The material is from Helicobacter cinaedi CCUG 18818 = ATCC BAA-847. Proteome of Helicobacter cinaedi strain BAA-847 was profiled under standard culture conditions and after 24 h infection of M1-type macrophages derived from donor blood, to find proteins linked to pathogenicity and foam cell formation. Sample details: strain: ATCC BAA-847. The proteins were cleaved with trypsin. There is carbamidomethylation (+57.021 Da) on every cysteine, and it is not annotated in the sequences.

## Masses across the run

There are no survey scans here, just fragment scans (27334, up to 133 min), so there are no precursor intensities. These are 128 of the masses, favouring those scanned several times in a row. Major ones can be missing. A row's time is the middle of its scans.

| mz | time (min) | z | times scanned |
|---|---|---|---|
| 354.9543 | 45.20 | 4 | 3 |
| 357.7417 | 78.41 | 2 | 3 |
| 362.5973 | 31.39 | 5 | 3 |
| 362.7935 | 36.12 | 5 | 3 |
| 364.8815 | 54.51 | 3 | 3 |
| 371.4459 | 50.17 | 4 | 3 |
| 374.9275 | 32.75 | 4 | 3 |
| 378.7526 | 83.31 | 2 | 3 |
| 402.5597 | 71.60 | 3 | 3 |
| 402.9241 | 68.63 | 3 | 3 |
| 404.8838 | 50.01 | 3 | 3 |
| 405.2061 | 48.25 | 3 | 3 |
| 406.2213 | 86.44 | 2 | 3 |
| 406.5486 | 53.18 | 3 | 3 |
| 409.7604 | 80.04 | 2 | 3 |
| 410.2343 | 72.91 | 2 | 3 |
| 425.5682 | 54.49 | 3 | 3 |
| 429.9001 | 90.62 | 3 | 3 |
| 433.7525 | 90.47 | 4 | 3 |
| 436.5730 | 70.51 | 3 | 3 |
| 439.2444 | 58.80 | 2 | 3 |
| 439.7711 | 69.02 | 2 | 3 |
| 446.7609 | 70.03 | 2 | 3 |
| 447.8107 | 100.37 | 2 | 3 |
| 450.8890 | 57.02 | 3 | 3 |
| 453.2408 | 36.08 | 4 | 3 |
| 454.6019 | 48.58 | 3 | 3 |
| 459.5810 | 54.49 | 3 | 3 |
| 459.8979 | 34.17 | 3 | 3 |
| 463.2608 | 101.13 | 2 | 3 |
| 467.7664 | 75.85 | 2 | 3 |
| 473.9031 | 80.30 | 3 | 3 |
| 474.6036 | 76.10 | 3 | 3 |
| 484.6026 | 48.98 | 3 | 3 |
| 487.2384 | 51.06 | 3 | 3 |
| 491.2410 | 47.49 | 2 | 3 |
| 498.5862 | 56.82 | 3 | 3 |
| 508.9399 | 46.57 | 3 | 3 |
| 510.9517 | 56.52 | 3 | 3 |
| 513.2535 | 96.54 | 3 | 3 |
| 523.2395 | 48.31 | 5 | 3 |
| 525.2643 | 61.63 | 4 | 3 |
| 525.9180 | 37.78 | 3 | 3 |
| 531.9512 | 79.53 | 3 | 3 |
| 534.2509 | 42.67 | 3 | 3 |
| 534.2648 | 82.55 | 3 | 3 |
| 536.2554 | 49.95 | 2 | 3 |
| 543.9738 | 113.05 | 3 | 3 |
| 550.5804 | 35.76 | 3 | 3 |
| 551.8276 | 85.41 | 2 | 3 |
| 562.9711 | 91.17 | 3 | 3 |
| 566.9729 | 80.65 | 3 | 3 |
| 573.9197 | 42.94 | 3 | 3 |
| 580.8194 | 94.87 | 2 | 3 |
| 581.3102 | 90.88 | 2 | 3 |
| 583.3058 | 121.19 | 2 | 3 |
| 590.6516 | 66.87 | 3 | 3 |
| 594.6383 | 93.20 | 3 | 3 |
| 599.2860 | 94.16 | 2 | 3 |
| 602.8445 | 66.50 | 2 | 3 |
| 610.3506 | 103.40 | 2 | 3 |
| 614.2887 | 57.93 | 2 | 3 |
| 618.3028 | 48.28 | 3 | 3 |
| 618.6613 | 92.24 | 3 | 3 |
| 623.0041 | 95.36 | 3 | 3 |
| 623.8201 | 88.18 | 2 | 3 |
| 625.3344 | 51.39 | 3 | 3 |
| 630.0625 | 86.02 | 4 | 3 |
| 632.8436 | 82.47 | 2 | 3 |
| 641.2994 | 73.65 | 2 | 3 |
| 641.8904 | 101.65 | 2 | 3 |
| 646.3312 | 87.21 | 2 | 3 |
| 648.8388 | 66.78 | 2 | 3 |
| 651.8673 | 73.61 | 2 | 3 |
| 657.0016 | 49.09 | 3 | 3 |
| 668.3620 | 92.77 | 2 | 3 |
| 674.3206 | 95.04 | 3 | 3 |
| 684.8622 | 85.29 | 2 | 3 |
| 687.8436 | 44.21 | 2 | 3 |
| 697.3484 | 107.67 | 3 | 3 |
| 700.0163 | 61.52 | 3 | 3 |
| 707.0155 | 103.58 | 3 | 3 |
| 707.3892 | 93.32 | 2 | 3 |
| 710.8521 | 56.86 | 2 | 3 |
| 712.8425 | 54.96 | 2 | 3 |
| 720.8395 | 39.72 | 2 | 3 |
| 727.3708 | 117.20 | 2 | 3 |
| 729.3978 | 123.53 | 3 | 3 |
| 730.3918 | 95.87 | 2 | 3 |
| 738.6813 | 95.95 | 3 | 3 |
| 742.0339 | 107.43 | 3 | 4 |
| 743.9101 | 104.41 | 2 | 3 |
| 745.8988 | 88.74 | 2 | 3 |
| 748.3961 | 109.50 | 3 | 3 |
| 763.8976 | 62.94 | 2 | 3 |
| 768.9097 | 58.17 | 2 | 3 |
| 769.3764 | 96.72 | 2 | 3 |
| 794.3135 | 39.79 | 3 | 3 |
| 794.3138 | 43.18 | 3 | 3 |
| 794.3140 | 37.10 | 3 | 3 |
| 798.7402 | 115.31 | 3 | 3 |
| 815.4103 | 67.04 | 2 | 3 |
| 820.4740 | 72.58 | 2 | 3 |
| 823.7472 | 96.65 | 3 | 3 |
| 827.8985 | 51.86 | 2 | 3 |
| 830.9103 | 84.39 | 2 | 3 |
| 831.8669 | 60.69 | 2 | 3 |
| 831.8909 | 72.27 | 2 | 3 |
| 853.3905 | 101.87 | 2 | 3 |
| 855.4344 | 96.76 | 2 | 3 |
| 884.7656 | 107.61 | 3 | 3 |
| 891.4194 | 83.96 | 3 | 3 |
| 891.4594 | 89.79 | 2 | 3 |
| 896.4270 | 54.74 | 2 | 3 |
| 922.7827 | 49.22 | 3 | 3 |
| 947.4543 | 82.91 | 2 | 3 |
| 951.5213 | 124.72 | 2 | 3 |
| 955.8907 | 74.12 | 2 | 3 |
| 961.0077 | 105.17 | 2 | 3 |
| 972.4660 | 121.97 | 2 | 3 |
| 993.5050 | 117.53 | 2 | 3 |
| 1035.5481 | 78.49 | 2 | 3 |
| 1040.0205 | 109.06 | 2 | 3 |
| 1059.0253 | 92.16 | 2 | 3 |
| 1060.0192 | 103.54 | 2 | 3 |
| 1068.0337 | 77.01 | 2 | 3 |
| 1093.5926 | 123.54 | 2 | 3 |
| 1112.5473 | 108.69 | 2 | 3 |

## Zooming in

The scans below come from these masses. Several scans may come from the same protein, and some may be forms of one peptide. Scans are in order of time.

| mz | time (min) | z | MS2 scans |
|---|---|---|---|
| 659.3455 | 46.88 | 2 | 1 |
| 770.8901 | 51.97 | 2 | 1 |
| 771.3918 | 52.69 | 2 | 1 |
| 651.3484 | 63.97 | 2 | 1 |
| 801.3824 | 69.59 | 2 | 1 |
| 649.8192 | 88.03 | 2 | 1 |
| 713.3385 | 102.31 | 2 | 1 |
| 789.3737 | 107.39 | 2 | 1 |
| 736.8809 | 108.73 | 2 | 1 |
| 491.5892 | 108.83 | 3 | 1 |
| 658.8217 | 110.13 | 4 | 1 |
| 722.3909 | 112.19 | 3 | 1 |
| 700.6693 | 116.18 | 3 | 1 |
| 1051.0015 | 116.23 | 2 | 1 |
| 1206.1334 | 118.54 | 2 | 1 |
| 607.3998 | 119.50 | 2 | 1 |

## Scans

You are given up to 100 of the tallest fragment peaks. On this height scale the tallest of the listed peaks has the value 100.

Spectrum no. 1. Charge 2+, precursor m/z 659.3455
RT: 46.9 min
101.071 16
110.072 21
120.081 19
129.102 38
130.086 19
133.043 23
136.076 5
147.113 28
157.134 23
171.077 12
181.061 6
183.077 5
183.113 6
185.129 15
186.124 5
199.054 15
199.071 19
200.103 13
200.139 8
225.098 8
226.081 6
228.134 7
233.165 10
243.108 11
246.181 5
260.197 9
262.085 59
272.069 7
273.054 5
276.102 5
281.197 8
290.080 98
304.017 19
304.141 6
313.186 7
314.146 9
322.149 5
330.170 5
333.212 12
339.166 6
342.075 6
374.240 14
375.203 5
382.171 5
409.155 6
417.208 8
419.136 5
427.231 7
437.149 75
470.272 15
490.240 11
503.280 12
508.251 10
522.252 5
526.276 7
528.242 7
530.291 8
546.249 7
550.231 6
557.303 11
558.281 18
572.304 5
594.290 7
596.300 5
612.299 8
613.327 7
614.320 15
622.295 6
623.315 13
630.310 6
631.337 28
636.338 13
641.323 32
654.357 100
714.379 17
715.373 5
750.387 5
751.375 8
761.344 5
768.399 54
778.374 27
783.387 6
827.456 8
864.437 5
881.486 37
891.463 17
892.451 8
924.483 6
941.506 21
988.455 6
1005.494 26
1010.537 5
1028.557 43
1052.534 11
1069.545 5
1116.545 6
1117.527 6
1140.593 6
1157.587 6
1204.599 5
What it could be:
1) IAQNLM[+15.9949]QENLK - almost certain
Protein: Restriction endonuclease EcoP15I (HCBAA847_1429, A0AAI8MNR3)
Annotated peaks:
129.102	y1-H2O
631.337	y5
147.113	y1
778.374	y6
1005.494	y8
157.134	a2
941.506	y8-CH4SO
130.086	y1-NH3
558.281	y9-H2O++
714.379	y6-CH4SO
891.463	y7
101.071	Imm-Q
614.320	y5-NH3
185.129	b2
374.240	y3
503.280	y4
314.146	AQN internal
260.197	y2
827.456	y7-CH4SO
613.327	y5-H2O
427.231	b4
313.186	b3
594.290	y10-NH3++
1140.593	y10-CH4SO
1116.545	y9-NH3
761.344	y6-NH3
1204.599	y10
Likely co-fragmented peptide: CEFLNPSHSVK, 2+, precursor 659.32. Ions: y2 246.181, b2 290.080, y3 333.212, b3 437.149, y4 470.272, b4 550.231, y5 557.303, y6 654.357, y7 768.399, y8 881.486, y9 1028.557, y10 1157.587

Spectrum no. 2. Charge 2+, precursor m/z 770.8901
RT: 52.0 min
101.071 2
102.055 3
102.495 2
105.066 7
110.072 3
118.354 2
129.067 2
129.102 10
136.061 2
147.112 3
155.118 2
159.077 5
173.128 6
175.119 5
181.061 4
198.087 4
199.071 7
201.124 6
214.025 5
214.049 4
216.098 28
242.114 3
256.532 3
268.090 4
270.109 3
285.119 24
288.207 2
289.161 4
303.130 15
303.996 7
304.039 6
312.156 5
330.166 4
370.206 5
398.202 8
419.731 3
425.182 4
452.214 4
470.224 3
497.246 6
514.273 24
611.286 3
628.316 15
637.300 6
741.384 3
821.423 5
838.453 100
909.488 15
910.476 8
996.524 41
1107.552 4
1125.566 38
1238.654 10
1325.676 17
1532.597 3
What it could be:
1) SQSIESAPINPQNR - almost certain
Protein: Restriction endonuclease EcoP15I (HCBAA847_1429, A0AAI8MNR3)
Annotated peaks:
838.453	y7
996.524	y9
1125.566	y10
216.098	b2
514.273	y4
285.119	b3-H2O
1325.676	y12
628.316	y5
909.488	y8
303.130	b3
1238.654	y11
398.202	b4-H2O
199.071	b2-NH3
497.246	y4-NH3
173.128	SI-CO internal
201.124	SI internal
175.119	y1
159.077	SA internal
821.423	y7-NH3
312.156	SIE-H2O internal
330.166	SIE internal
198.087	b2-H2O
289.161	y2
419.731	y7++
611.286	y5-NH3
102.055	Imm-E
101.071	Imm-Q

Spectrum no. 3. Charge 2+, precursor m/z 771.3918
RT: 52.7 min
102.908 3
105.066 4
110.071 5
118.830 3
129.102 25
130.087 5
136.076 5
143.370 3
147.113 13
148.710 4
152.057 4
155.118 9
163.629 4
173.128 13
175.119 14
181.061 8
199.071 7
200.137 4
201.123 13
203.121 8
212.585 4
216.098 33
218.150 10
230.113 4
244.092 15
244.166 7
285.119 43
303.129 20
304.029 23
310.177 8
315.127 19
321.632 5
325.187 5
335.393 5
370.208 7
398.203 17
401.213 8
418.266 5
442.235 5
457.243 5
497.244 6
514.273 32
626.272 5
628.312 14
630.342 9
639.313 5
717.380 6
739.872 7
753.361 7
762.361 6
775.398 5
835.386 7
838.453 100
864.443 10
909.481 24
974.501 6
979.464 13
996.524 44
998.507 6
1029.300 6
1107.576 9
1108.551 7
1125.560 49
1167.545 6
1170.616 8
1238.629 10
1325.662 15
What it could be:
1) SQSIESAPINPQNR with an M+1 precursor - almost certain
Protein: Restriction endonuclease EcoP15I (HCBAA847_1429, A0AAI8MNR3)
Annotated peaks:
838.453	y7
1125.560	y10
996.524	y9
285.119	b3-H2O
216.098	b2
514.273	y4
909.481	y8
303.129	b3
398.203	b4-H2O
1325.662	y12
175.119	y1
628.312	y5
173.128	SI-CO internal
201.123	SI internal
1238.629	y11
1108.551	y10-NH3
199.071	b2-NH3
497.244	y4-NH3
762.361	precursor-NH3++
325.187	PIN internal

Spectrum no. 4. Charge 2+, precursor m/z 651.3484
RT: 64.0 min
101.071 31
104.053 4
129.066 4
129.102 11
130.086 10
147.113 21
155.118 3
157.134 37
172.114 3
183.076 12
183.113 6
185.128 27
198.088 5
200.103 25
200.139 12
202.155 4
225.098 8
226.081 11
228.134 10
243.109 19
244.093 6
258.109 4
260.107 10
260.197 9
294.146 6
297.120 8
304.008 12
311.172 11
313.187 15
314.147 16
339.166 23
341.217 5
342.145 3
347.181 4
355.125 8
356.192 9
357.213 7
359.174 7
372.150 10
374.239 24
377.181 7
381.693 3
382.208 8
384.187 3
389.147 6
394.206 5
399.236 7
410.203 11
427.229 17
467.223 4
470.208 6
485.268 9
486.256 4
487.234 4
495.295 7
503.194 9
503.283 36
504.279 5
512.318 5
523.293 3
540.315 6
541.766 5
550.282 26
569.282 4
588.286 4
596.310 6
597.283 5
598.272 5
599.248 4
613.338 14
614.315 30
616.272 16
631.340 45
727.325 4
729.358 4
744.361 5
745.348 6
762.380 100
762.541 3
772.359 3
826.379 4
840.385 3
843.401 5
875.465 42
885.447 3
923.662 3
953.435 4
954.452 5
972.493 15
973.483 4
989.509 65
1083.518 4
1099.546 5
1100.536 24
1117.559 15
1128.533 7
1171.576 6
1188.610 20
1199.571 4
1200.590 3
Relative to scan 1, this peptide measures about 15.99 Da lighter. Shared peaks include that scan's b2, b3, b4, y1, y2, y3, y4 and y5. Shifted by that mass: scan 1's y6 to 762.380, y7 to 875.465, y8 to 989.509, y10 to 1188.610.
What it could be:
1) IAQNLMQENLK - almost certain
Protein: Restriction endonuclease EcoP15I (HCBAA847_1429, A0AAI8MNR3)
Annotated peaks:
762.380	y6
989.509	y8
631.340	y5
875.465	y7
157.134	a2
503.283	y4
101.071	Imm-Q
614.315	y5-NH3
185.128	b2
550.282	y9-H2O++
200.103	AQ internal
374.239	y3
1100.536	y9-NH3
147.113	y1
1188.610	y10
243.109	QN internal
427.229	b4
314.147	AQN internal
1117.559	y9
313.187	b3
200.139	NL-CO internal
226.081	EN-H2O internal
129.102	y1-H2O
410.203	b4-NH3
130.086	y1-NH3
228.134	NL internal
260.107	MQ internal
372.150	QEN internal
503.194	MQEN internal
485.268	y4-H2O
356.192	QNL internal
260.197	y2
357.213	y3-NH3
359.174	NLM internal
399.236	a4
745.348	y6-NH3
540.315	b5
244.093	EN internal
1171.576	y10-NH3
389.147	MQE internal
1099.546	y9-H2O
512.318	a5
104.053	Imm-M
258.109	QE internal
486.256	y4-NH3
487.234	QNLM internal
381.693	y6++

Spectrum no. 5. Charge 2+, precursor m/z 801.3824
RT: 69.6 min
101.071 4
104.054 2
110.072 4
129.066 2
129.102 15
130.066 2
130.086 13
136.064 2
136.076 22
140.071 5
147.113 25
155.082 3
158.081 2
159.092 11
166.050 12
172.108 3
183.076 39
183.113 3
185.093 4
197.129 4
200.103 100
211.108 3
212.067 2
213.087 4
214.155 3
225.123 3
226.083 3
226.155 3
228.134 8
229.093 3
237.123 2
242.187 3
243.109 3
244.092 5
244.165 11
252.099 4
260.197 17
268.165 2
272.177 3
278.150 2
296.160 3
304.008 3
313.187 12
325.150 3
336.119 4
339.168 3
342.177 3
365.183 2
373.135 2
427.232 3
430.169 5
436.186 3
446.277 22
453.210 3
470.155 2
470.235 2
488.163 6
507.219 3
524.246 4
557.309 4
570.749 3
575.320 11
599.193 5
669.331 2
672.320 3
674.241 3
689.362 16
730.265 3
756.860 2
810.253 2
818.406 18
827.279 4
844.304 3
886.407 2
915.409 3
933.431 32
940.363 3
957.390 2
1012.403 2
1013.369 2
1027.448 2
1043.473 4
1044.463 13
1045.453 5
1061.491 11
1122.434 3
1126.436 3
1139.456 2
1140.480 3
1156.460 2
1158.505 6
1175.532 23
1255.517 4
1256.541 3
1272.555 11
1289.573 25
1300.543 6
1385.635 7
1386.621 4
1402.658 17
What it could be:
1) AQLNNQDENEWLK - almost certain
Protein: Restriction endonuclease EcoP15I (HCBAA847_1429, A0AAI8MNR3)
Annotated peaks:
200.103	b2
183.076	b2-NH3
933.431	y7
1289.573	y10
147.113	y1
1175.532	y9
446.277	y3
818.406	y6
260.197	y2
1402.658	y11
689.362	y5
129.102	y1-H2O
1044.463	y8-NH3
130.086	y1-NH3
313.187	b3
1061.491	y8
159.092	Imm-W
575.320	y4
1272.555	y10-NH3
228.134	LN internal
1385.635	y11-NH3
488.163	DENE internal
1158.505	y9-NH3
430.169	NEW internal
244.092	QD internal
524.246	b5-NH3
557.309	y4-H2O
1043.473	y8-H2O
101.071	Imm-Q
229.093	NN internal
242.187	y2-H2O
342.177	LNN internal
243.109	NQ internal
427.232	b4
172.108	a2
296.160	b3-NH3
373.135	QDE internal
669.331	b6
756.860	y12-H2O++
1139.456	b10-NH3
470.235	QLNN internal
1027.448	b9

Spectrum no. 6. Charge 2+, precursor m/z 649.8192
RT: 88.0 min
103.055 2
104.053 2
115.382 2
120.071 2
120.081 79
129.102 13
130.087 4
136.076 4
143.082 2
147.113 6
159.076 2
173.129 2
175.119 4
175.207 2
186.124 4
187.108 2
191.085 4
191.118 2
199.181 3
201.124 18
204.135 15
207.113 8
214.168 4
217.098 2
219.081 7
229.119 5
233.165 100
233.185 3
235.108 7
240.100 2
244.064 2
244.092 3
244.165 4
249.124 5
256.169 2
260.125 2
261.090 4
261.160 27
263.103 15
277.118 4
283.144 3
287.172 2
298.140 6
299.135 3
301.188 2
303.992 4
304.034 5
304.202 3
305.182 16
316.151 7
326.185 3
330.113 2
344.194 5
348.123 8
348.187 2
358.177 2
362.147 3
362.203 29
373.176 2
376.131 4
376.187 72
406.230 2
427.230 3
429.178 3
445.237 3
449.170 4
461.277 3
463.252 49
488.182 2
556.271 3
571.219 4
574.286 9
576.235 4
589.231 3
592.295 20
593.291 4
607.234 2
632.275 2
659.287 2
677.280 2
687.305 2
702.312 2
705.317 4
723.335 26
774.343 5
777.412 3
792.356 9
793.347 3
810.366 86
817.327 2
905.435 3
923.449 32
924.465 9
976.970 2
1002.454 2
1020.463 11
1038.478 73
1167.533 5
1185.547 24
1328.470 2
What it could be:
1) IFDISMETGTGK - almost certain
Protein: Restriction endonuclease EcoP15I (HCBAA847_1429, A0AAI8MNR3)
Annotated peaks:
233.165	a2
810.366	y8
120.081	Imm-F
1038.478	y10
376.187	b3
463.252	y5
923.449	y9
362.203	y4
261.160	b2
723.335	y7
1185.547	y11
592.295	y6
201.124	IS internal
305.182	y3
263.103	FD internal
204.135	y2
129.102	y1-H2O
1020.463	y10-H2O
574.286	y6-H2O
792.356	y8-H2O
348.123	SME internal
219.081	SM internal
316.151	DIS internal
235.108	FD-CO internal
147.113	y1
298.140	DIS-H2O internal
1167.533	y11-H2O
344.194	y4-H2O
229.119	DI internal
186.124	y2-H2O
130.087	y1-NH3
705.317	y7-H2O
449.170	SMET internal
261.090	ME internal
191.085	SM-CO internal
445.237	y5-H2O
793.347	y8-NH3
905.435	y9-H2O
187.108	y2-NH3
287.172	y3-H2O
159.076	TG internal
358.177	b3-H2O
104.053	Imm-M
330.113	SME-H2O internal
173.129	IS-CO internal
260.125	TGT internal

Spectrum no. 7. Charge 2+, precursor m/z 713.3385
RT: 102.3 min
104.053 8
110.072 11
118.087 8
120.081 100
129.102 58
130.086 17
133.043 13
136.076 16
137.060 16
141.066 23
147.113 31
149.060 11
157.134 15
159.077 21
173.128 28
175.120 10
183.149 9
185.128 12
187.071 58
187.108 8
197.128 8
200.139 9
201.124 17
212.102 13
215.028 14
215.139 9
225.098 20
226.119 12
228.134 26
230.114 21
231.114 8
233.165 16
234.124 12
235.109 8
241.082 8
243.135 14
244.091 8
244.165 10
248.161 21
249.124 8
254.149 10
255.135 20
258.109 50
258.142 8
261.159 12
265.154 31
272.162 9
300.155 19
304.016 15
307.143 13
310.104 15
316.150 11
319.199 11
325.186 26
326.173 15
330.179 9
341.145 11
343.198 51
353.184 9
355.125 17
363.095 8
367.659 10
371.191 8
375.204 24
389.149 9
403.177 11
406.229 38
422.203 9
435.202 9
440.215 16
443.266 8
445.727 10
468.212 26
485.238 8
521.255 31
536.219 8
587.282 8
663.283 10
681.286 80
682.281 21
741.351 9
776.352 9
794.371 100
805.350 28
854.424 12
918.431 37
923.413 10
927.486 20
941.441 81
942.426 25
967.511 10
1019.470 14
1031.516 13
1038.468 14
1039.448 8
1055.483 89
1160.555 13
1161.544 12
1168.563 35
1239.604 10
What it could be:
1) AN[+0.9840]ALNFLCDSATK - highly likely
Protein: Restriction endonuclease EcoP15I (HCBAA847_1429, A0AAI8MNR3)
Annotated peaks:
120.081	Imm-F
794.371	y7
1055.483	y9
941.441	y8
681.286	y6
187.071	b2
129.102	y1-H2O
343.198	a4
258.109	b3
406.229	y4
1168.563	y10
147.113	y1
521.255	y5
228.134	LN internal
468.212	b5-NH3
375.204	LNF internal
248.161	y2
159.077	a2
230.114	a3
300.155	N[+0.9840]AL internal
130.086	y1-NH3
233.165	FL-CO internal
157.134	AL-CO internal
1038.468	y9-NH3
133.043	Imm-C(cam)
261.159	FL internal
185.128	AL internal
319.199	y3
341.145	y6++
663.283	y6-H2O
1239.604	y11
353.184	b4-H2O
776.352	y7-H2O
200.139	LN-CO internal
389.149	LCD internal
241.082	b3-NH3
363.095	CDS internal
536.219	FLCD internal
485.238	b5
371.191	b4

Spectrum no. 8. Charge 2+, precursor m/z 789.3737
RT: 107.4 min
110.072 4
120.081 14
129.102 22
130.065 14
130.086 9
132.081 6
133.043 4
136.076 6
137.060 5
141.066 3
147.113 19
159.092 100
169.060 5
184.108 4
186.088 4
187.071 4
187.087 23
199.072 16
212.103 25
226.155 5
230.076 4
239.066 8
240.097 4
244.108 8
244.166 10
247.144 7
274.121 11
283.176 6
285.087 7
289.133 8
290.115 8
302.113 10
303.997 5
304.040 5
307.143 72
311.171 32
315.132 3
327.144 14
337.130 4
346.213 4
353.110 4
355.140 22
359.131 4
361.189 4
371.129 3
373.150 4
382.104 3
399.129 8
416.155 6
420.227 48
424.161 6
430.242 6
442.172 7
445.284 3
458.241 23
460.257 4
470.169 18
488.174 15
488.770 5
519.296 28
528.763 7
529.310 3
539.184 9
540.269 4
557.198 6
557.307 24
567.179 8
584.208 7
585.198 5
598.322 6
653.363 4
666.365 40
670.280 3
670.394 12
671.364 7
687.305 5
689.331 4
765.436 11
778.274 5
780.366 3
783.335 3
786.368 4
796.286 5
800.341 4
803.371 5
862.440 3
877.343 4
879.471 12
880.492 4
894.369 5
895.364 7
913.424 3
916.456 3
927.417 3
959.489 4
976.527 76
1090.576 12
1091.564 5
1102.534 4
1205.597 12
What it could be:
1) EGWDNPNVFVICK - almost certain
Protein: Restriction endonuclease EcoP15I (HCBAA847_1429, A0AAI8MNR3)
Annotated peaks:
159.092	Imm-W
976.527	y8
307.143	y2
420.227	y3
666.365	y5
311.171	PNV internal
519.296	y4
212.103	NP internal
557.307	PNVFV internal
458.241	PNVF internal
129.102	y1-H2O
355.140	b3-H2O
147.113	y1
470.169	b4-H2O
488.174	b4
120.081	Imm-F
1205.597	y10
879.471	y7
670.394	PNVFVI internal
1090.576	y9
765.436	y6
274.121	IC internal
302.113	WD internal
130.086	y1-NH3
289.133	y2-H2O
290.115	y2-NH3
244.108	GW internal
895.364	b8-NH3
247.144	VF internal
584.208	b5-H2O
416.155	WDN internal
169.060	b2-H2O
585.198	b5-NH3
796.286	b7-NH3
894.369	b8-H2O
488.770	y8++
460.257	NVFV internal
184.108	NP-CO internal
133.043	Imm-C(cam)
361.189	NVF internal
230.076	DN internal
187.071	b2
373.150	b3
346.213	VFV internal
862.440	y7-NH3
780.366	precursor-H2O++

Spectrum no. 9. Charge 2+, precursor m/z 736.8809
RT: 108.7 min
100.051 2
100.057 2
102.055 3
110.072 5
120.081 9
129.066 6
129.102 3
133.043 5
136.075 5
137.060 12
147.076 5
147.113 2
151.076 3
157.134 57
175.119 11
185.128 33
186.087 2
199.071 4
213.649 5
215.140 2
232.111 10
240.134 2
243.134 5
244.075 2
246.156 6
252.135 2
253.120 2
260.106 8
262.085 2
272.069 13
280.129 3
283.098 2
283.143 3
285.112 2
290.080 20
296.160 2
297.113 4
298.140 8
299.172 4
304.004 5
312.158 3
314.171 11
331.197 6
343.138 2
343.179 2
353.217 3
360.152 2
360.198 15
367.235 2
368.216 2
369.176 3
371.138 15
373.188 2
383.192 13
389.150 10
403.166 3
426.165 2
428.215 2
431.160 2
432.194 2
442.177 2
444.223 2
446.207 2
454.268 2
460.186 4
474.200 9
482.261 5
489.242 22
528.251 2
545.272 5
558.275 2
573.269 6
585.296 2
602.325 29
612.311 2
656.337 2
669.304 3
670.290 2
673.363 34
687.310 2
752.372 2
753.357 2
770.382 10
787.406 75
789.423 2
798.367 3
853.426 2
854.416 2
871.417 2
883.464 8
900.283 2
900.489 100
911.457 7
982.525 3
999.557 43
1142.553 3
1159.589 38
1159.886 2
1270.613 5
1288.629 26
What it could be:
1) AIECVLNALENAR - almost certain
Protein: Restriction endonuclease EcoP15I (HCBAA847_1429, A0AAI8MNR3)
Annotated peaks:
900.489	y8
787.406	y7
157.134	a2
999.557	y9
1159.589	y10
673.363	y6
185.128	b2
602.325	y5
1288.629	y11
489.242	y4
290.080	EC internal
371.138	ECV-H2O internal
360.198	y3
272.069	EC-H2O internal
175.119	y1
314.171	b3
389.150	ECV internal
232.111	CV-CO internal
770.382	y7-NH3
474.200	b4
883.464	y8-NH3
260.106	CV internal
573.269	b5
246.156	y2
545.272	a5
1270.613	y11-H2O
133.043	Imm-C(cam)
243.134	IE internal
299.172	LNA internal
403.166	IEC internal
1142.553	y10-NH3
982.525	y9-NH3
102.055	Imm-E
262.085	EC-CO internal
446.207	a4
215.140	IE-CO internal
373.188	CVL internal
186.087	NA internal
585.296	y5-NH3
296.160	b3-H2O
656.337	y6-NH3
853.426	b8-H2O
428.215	NALE internal

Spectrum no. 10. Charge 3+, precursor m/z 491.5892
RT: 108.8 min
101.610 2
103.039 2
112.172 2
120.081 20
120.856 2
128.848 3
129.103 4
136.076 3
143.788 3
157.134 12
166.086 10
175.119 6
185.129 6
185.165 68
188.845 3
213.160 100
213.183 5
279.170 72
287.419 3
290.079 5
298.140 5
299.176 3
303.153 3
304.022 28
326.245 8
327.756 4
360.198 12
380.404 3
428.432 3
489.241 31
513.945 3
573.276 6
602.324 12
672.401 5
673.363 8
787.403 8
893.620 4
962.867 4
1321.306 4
The same neutral mass as scan 9, in a different charge state and at about the same time. Recurring here: scan 9's b2, b5, y1, y3, y4, y5, y6 and y7.
What it could be:
1) AIECVLNALENAR - almost certain
Protein: Restriction endonuclease EcoP15I (HCBAA847_1429, A0AAI8MNR3)
Annotated peaks:
489.241	y4
157.134	a2
602.324	y5
360.198	y3
673.363	y6
787.403	y7
175.119	y1
185.129	b2
573.276	b5

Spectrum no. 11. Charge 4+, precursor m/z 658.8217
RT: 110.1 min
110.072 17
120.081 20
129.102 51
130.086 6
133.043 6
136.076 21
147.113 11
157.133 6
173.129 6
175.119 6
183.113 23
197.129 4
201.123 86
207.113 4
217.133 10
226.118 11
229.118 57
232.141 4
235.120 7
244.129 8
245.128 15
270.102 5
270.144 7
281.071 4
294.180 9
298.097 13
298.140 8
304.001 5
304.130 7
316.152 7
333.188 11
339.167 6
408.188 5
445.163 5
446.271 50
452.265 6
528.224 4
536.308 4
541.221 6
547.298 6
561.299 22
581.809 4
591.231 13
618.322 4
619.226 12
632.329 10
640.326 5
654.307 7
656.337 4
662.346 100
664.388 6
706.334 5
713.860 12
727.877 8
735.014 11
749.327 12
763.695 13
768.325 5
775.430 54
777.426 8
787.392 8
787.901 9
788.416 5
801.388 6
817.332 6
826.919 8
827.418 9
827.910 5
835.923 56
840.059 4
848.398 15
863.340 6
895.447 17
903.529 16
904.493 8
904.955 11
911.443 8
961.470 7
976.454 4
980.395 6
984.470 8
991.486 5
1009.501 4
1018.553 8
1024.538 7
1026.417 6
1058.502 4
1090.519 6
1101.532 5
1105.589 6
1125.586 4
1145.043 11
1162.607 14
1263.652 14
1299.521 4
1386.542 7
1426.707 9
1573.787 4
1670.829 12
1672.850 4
What it could be:
1) DNSNKEEYVVSEINEILHDKEK - highly likely
Protein: Restriction endonuclease EcoP15I (HCBAA847_1429, A0AAI8MNR3)
Annotated peaks:
129.102	y1-H2O
136.076	Imm-Y
110.072	Imm-H
147.113	y1
727.877	y12++
980.395	b8
817.332	b7
130.086	y1-NH3
656.337	y5
1125.586	y9

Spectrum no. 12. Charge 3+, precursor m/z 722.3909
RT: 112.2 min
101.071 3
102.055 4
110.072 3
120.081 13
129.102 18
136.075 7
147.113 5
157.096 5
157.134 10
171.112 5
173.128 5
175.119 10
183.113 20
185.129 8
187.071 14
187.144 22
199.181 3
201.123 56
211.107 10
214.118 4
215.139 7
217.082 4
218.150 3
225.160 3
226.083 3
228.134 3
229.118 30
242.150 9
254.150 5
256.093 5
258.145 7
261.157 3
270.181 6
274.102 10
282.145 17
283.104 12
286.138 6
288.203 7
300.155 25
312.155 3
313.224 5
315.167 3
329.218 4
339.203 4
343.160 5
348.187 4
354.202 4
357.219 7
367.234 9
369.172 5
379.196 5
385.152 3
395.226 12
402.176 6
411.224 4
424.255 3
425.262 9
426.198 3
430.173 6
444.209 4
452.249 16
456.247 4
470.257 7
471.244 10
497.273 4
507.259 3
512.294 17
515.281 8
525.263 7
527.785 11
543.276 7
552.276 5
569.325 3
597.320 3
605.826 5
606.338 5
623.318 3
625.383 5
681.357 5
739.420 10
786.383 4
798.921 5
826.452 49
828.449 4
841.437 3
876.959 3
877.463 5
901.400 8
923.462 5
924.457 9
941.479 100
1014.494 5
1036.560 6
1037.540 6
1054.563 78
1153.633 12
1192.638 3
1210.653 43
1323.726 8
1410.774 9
What it could be:
1) EVALGVGESLGVIN[+0.9840]SNLSHLR - almost certain
Protein: Restriction endonuclease EcoP15I (HCBAA847_1429, A0AAI8MNR3)
Annotated peaks:
941.479	y8
1054.563	y9
201.123	a2
826.452	y7
1210.653	y11
229.118	b2
300.155	b3
129.102	GV-CO internal
282.145	b3-H2O
512.294	y4
452.249	b5-H2O
187.071	GE internal
395.226	b4-H2O
1153.633	y10
527.785	y9++
175.119	y1
739.420	y6
211.107	b2-H2O
157.134	AL-CO internal
471.244	y8++
274.102	GES internal
242.150	ALG internal
425.262	y3
1410.774	y13
924.457	y8-NH3
1323.726	y12
185.129	AL internal
470.257	b5
288.203	y2
258.145	SLG internal
286.138	VGE internal
1037.540	y9-NH3
1036.560	y9-H2O
270.181	LGV internal
625.383	y5
343.160	GVGE internal
157.096	GV internal
798.921	y15++
256.093	GES-H2O internal
877.463	y17++ isotope
171.112	VA internal
605.826	y11++
923.462	y8-H2O
102.055	a1
217.082	ES internal
214.118	GVG internal
597.320	y11-NH3++
876.959	y17++
1192.638	y11-H2O
228.134	NL internal
569.325	b6
315.167	SNL internal
110.072	Imm-H

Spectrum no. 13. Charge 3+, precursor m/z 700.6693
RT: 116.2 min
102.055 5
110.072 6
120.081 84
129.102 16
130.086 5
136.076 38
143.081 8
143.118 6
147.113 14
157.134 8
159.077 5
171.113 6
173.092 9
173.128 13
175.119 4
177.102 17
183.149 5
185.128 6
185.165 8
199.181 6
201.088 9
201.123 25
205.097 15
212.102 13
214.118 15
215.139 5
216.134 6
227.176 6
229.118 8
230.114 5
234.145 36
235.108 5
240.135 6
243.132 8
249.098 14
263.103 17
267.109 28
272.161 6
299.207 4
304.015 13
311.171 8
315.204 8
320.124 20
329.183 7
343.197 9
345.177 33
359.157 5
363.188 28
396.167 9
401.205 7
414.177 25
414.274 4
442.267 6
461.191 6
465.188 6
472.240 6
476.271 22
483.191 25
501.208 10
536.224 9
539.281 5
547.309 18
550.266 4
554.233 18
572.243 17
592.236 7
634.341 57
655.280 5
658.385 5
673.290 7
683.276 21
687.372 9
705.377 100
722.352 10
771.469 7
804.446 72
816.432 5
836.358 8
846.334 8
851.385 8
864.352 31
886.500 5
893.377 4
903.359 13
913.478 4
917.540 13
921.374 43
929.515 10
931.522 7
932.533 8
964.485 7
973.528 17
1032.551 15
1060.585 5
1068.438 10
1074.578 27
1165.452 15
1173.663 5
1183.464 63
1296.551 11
What it could be:
1) EHFSAEYGFDIVASAIESK - almost certain
Protein: Restriction endonuclease EcoP15I (HCBAA847_1429, A0AAI8MNR3)
Annotated peaks:
705.377	y7
120.081	Imm-F
804.446	y8
1183.464	b10
634.341	y6
921.374	b8
136.076	Imm-Y
234.145	y2
345.177	y3-H2O
864.352	b7
267.109	b2
363.188	y3
414.177	b3
201.123	DI-CO internal
476.271	y4
683.276	b6-H2O
320.124	GFD internal
554.233	b5-H2O
547.309	y5
263.103	FD internal
177.102	GF-CO internal
572.243	b5
129.102	y1-H2O
1165.452	b10-H2O
1032.551	y10
205.097	GF internal
249.098	b2-H2O
147.113	y1
212.102	ASA-H2O internal
903.359	b8-H2O
1296.551	b11
501.208	b4
1068.438	b9
687.372	y7-H2O
343.197	ASAI internal
173.092	y3-H2O++
396.167	b3-H2O
201.088	AE internal
836.358	a7
846.334	b7-H2O
157.134	AI-CO internal
243.132	IE internal
229.118	DI internal
592.236	b10++
401.205	SAIE internal
329.183	VASA internal
110.072	Imm-H
143.118	VA-CO internal
216.134	y2-H2O
171.113	VA internal
461.191	b8++
185.128	AI internal
272.161	SAI internal
159.077	SA internal
215.139	IE-CO internal
235.108	FS internal
102.055	a1
130.086	y1-NH3
230.114	ASA internal
893.377	a8

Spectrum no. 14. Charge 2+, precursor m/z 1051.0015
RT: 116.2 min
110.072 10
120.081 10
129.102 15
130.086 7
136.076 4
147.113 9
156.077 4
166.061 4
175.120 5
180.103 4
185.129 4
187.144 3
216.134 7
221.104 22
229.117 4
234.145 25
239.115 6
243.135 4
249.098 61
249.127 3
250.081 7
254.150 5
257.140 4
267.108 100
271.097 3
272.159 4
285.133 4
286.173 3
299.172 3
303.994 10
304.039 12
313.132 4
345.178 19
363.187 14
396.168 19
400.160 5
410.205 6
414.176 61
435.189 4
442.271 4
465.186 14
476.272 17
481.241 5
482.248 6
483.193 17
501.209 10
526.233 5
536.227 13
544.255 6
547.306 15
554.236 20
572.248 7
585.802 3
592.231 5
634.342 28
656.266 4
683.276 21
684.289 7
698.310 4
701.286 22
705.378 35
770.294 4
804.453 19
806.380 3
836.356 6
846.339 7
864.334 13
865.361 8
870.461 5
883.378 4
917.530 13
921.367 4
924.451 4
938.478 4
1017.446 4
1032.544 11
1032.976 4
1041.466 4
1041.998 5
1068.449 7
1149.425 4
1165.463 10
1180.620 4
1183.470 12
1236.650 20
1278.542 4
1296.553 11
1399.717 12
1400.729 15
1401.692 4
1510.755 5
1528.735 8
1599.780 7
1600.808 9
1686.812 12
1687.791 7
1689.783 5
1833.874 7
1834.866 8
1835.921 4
What it could be:
1) EHFSAEYGFDIVASAIESK with an M+1 precursor - almost certain
Protein: Restriction endonuclease EcoP15I (HCBAA847_1429, A0AAI8MNR3)
Annotated peaks:
267.108	b2
414.176	b3
249.098	b2-H2O
705.378	y7
634.342	y6
234.145	y2
701.286	b6
683.276	b6-H2O
1236.650	y12
554.236	b5-H2O
396.168	b3-H2O
804.453	y8
345.178	y3-H2O
483.193	b4-H2O
476.272	y4
129.102	y1-H2O
1400.729	y13 isotope
547.306	y5
363.187	y3
917.530	y9
1399.717	y13
1183.470	b10
1686.812	y16
1032.544	y10
1296.553	b11
501.209	b4
120.081	Imm-F
1165.463	b10-H2O
110.072	Imm-H
147.113	y1
1834.866	y17 isotope
1528.735	y14
1599.780	y15
130.086	y1-NH3
572.248	b5
846.339	b7-H2O
216.134	y2-H2O
1833.874	y17
1068.449	b9
544.255	a5
239.115	a2
592.231	b10++
1041.998	precursor-NH3++
254.150	SAI-H2O internal
1510.755	y14-H2O
243.135	IE internal
285.133	HF internal
257.140	HF-CO internal
272.159	SAI internal
185.129	AI internal
435.189	FSAE internal
1278.542	b11-H2O
229.117	DI internal
136.076	Imm-Y
921.367	b8
698.310	b12++

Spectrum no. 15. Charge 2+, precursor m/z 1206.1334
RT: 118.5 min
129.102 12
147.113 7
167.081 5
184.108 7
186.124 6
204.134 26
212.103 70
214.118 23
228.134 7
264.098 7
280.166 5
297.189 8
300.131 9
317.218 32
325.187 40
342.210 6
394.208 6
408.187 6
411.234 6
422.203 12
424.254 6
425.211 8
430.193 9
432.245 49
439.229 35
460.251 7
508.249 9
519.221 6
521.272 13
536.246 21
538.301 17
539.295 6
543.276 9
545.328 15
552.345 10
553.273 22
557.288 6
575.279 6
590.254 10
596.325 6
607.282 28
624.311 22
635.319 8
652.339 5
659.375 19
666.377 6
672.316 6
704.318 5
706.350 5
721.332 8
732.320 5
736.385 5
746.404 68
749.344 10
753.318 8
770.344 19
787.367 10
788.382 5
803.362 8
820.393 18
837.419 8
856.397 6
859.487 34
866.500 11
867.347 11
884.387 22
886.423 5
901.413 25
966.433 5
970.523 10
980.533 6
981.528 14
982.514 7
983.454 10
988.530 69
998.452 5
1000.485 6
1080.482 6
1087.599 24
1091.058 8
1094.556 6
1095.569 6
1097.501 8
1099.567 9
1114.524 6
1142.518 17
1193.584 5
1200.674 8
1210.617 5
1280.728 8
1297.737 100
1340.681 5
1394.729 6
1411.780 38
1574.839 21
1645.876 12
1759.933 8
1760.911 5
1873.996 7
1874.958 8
What it could be:
1) VNPNLNNAYNPLVEISNIDLGK - almost certain
Protein: Restriction endonuclease EcoP15I (HCBAA847_1429, A0AAI8MNR3)
Annotated peaks:
1297.737	y12
212.103	NP internal
988.530	y9
746.404	y7
432.245	y4
325.187	PNL internal
1411.780	y13
439.229	NPNL internal
859.487	y8
317.218	y3
204.134	y2
1087.599	y10
214.118	b2
624.311	PNLNNA internal
553.273	PNLNN internal
1574.839	y14
659.375	y6
820.393	b8-NH3
538.301	b5
545.328	y5
521.272	b5-NH3
1645.876	y15
129.102	y1-H2O
983.454	b9-NH3
970.523	y9-H2O
430.193	SNID internal
300.131	NNA internal
1099.567	y20++
1759.933	y16
635.319	b6-NH3
425.211	b4
1097.501	b10-NH3
1200.674	y11
1091.058	y20-NH3++
837.419	b8
147.113	y1
184.108	NP-CO internal
228.134	NL internal
186.124	a2
1114.524	b10
408.187	b4-NH3
1000.485	b9
424.254	NPLV internal
652.339	b6

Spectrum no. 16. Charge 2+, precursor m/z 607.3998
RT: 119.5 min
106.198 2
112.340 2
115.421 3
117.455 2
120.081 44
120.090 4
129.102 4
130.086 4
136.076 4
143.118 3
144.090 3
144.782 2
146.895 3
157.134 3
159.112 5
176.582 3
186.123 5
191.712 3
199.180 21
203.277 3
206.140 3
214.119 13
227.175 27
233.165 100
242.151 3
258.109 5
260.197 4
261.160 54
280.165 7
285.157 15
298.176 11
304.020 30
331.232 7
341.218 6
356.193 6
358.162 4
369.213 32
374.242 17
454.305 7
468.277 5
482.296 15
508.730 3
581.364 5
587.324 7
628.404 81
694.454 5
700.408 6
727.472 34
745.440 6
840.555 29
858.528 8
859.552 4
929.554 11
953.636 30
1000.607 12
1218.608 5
What it could be:
1) FIIIVPSLAIK - almost certain
Protein: Restriction endonuclease EcoP15I (HCBAA847_1429, A0AAI8MNR3)
Annotated peaks:
233.165	a2
628.404	y6
261.160	b2
120.081	Imm-F
727.472	y7
369.213	PSLA internal
953.636	y9
840.555	y8
227.175	II internal
199.180	II-CO internal
374.242	b3
482.296	PSLAI internal
298.176	PSL internal
280.165	PSL-H2O internal
331.232	y3
129.102	y1-H2O
260.197	y2
130.086	y1-NH3

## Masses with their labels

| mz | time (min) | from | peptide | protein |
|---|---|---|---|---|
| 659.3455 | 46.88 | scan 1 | IAQNLM[+15.9949]QENLK | Restriction endonuclease EcoP15I (A0AAI8MNR3) |
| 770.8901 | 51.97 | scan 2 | SQSIESAPINPQNR | Restriction endonuclease EcoP15I (A0AAI8MNR3) |
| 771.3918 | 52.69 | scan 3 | SQSIESAPINPQNR with an M+1 precursor | Restriction endonuclease EcoP15I (A0AAI8MNR3) |
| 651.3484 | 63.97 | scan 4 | IAQNLMQENLK | Restriction endonuclease EcoP15I (A0AAI8MNR3) |
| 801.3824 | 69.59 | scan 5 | AQLNNQDENEWLK | Restriction endonuclease EcoP15I (A0AAI8MNR3) |
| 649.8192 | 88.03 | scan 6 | IFDISMETGTGK | Restriction endonuclease EcoP15I (A0AAI8MNR3) |
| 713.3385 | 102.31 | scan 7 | AN[+0.9840]ALNFLCDSATK | Restriction endonuclease EcoP15I (A0AAI8MNR3) |
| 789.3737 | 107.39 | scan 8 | EGWDNPNVFVICK | Restriction endonuclease EcoP15I (A0AAI8MNR3) |
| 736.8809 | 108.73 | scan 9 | AIECVLNALENAR | Restriction endonuclease EcoP15I (A0AAI8MNR3) |
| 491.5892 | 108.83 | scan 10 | AIECVLNALENAR | Restriction endonuclease EcoP15I (A0AAI8MNR3) |
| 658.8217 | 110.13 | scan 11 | DNSNKEEYVVSEINEILHDKEK | Restriction endonuclease EcoP15I (A0AAI8MNR3) |
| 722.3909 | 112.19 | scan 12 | EVALGVGESLGVIN[+0.9840]SNLSHLR | Restriction endonuclease EcoP15I (A0AAI8MNR3) |
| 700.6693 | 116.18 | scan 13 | EHFSAEYGFDIVASAIESK | Restriction endonuclease EcoP15I (A0AAI8MNR3) |
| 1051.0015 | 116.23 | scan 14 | EHFSAEYGFDIVASAIESK with an M+1 precursor | Restriction endonuclease EcoP15I (A0AAI8MNR3) |
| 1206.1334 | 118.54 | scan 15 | VNPNLNNAYNPLVEISNIDLGK | Restriction endonuclease EcoP15I (A0AAI8MNR3) |
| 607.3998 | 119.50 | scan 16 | FIIIVPSLAIK | Restriction endonuclease EcoP15I (A0AAI8MNR3) |

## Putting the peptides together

- Scans 1, 2, 3, 4, 5, 6, 7, 8, 9, 10, 11, 12, 13, 14, 15 and 16: 12 peptides of Restriction endonuclease EcoP15I (HCBAA847_1429, A0AAI8MNR3). These scans cover residues 15-49, 57-82, 102-144, 323-343, 355-367, 438-448, 476-497 and 516-528 of its 993 residues.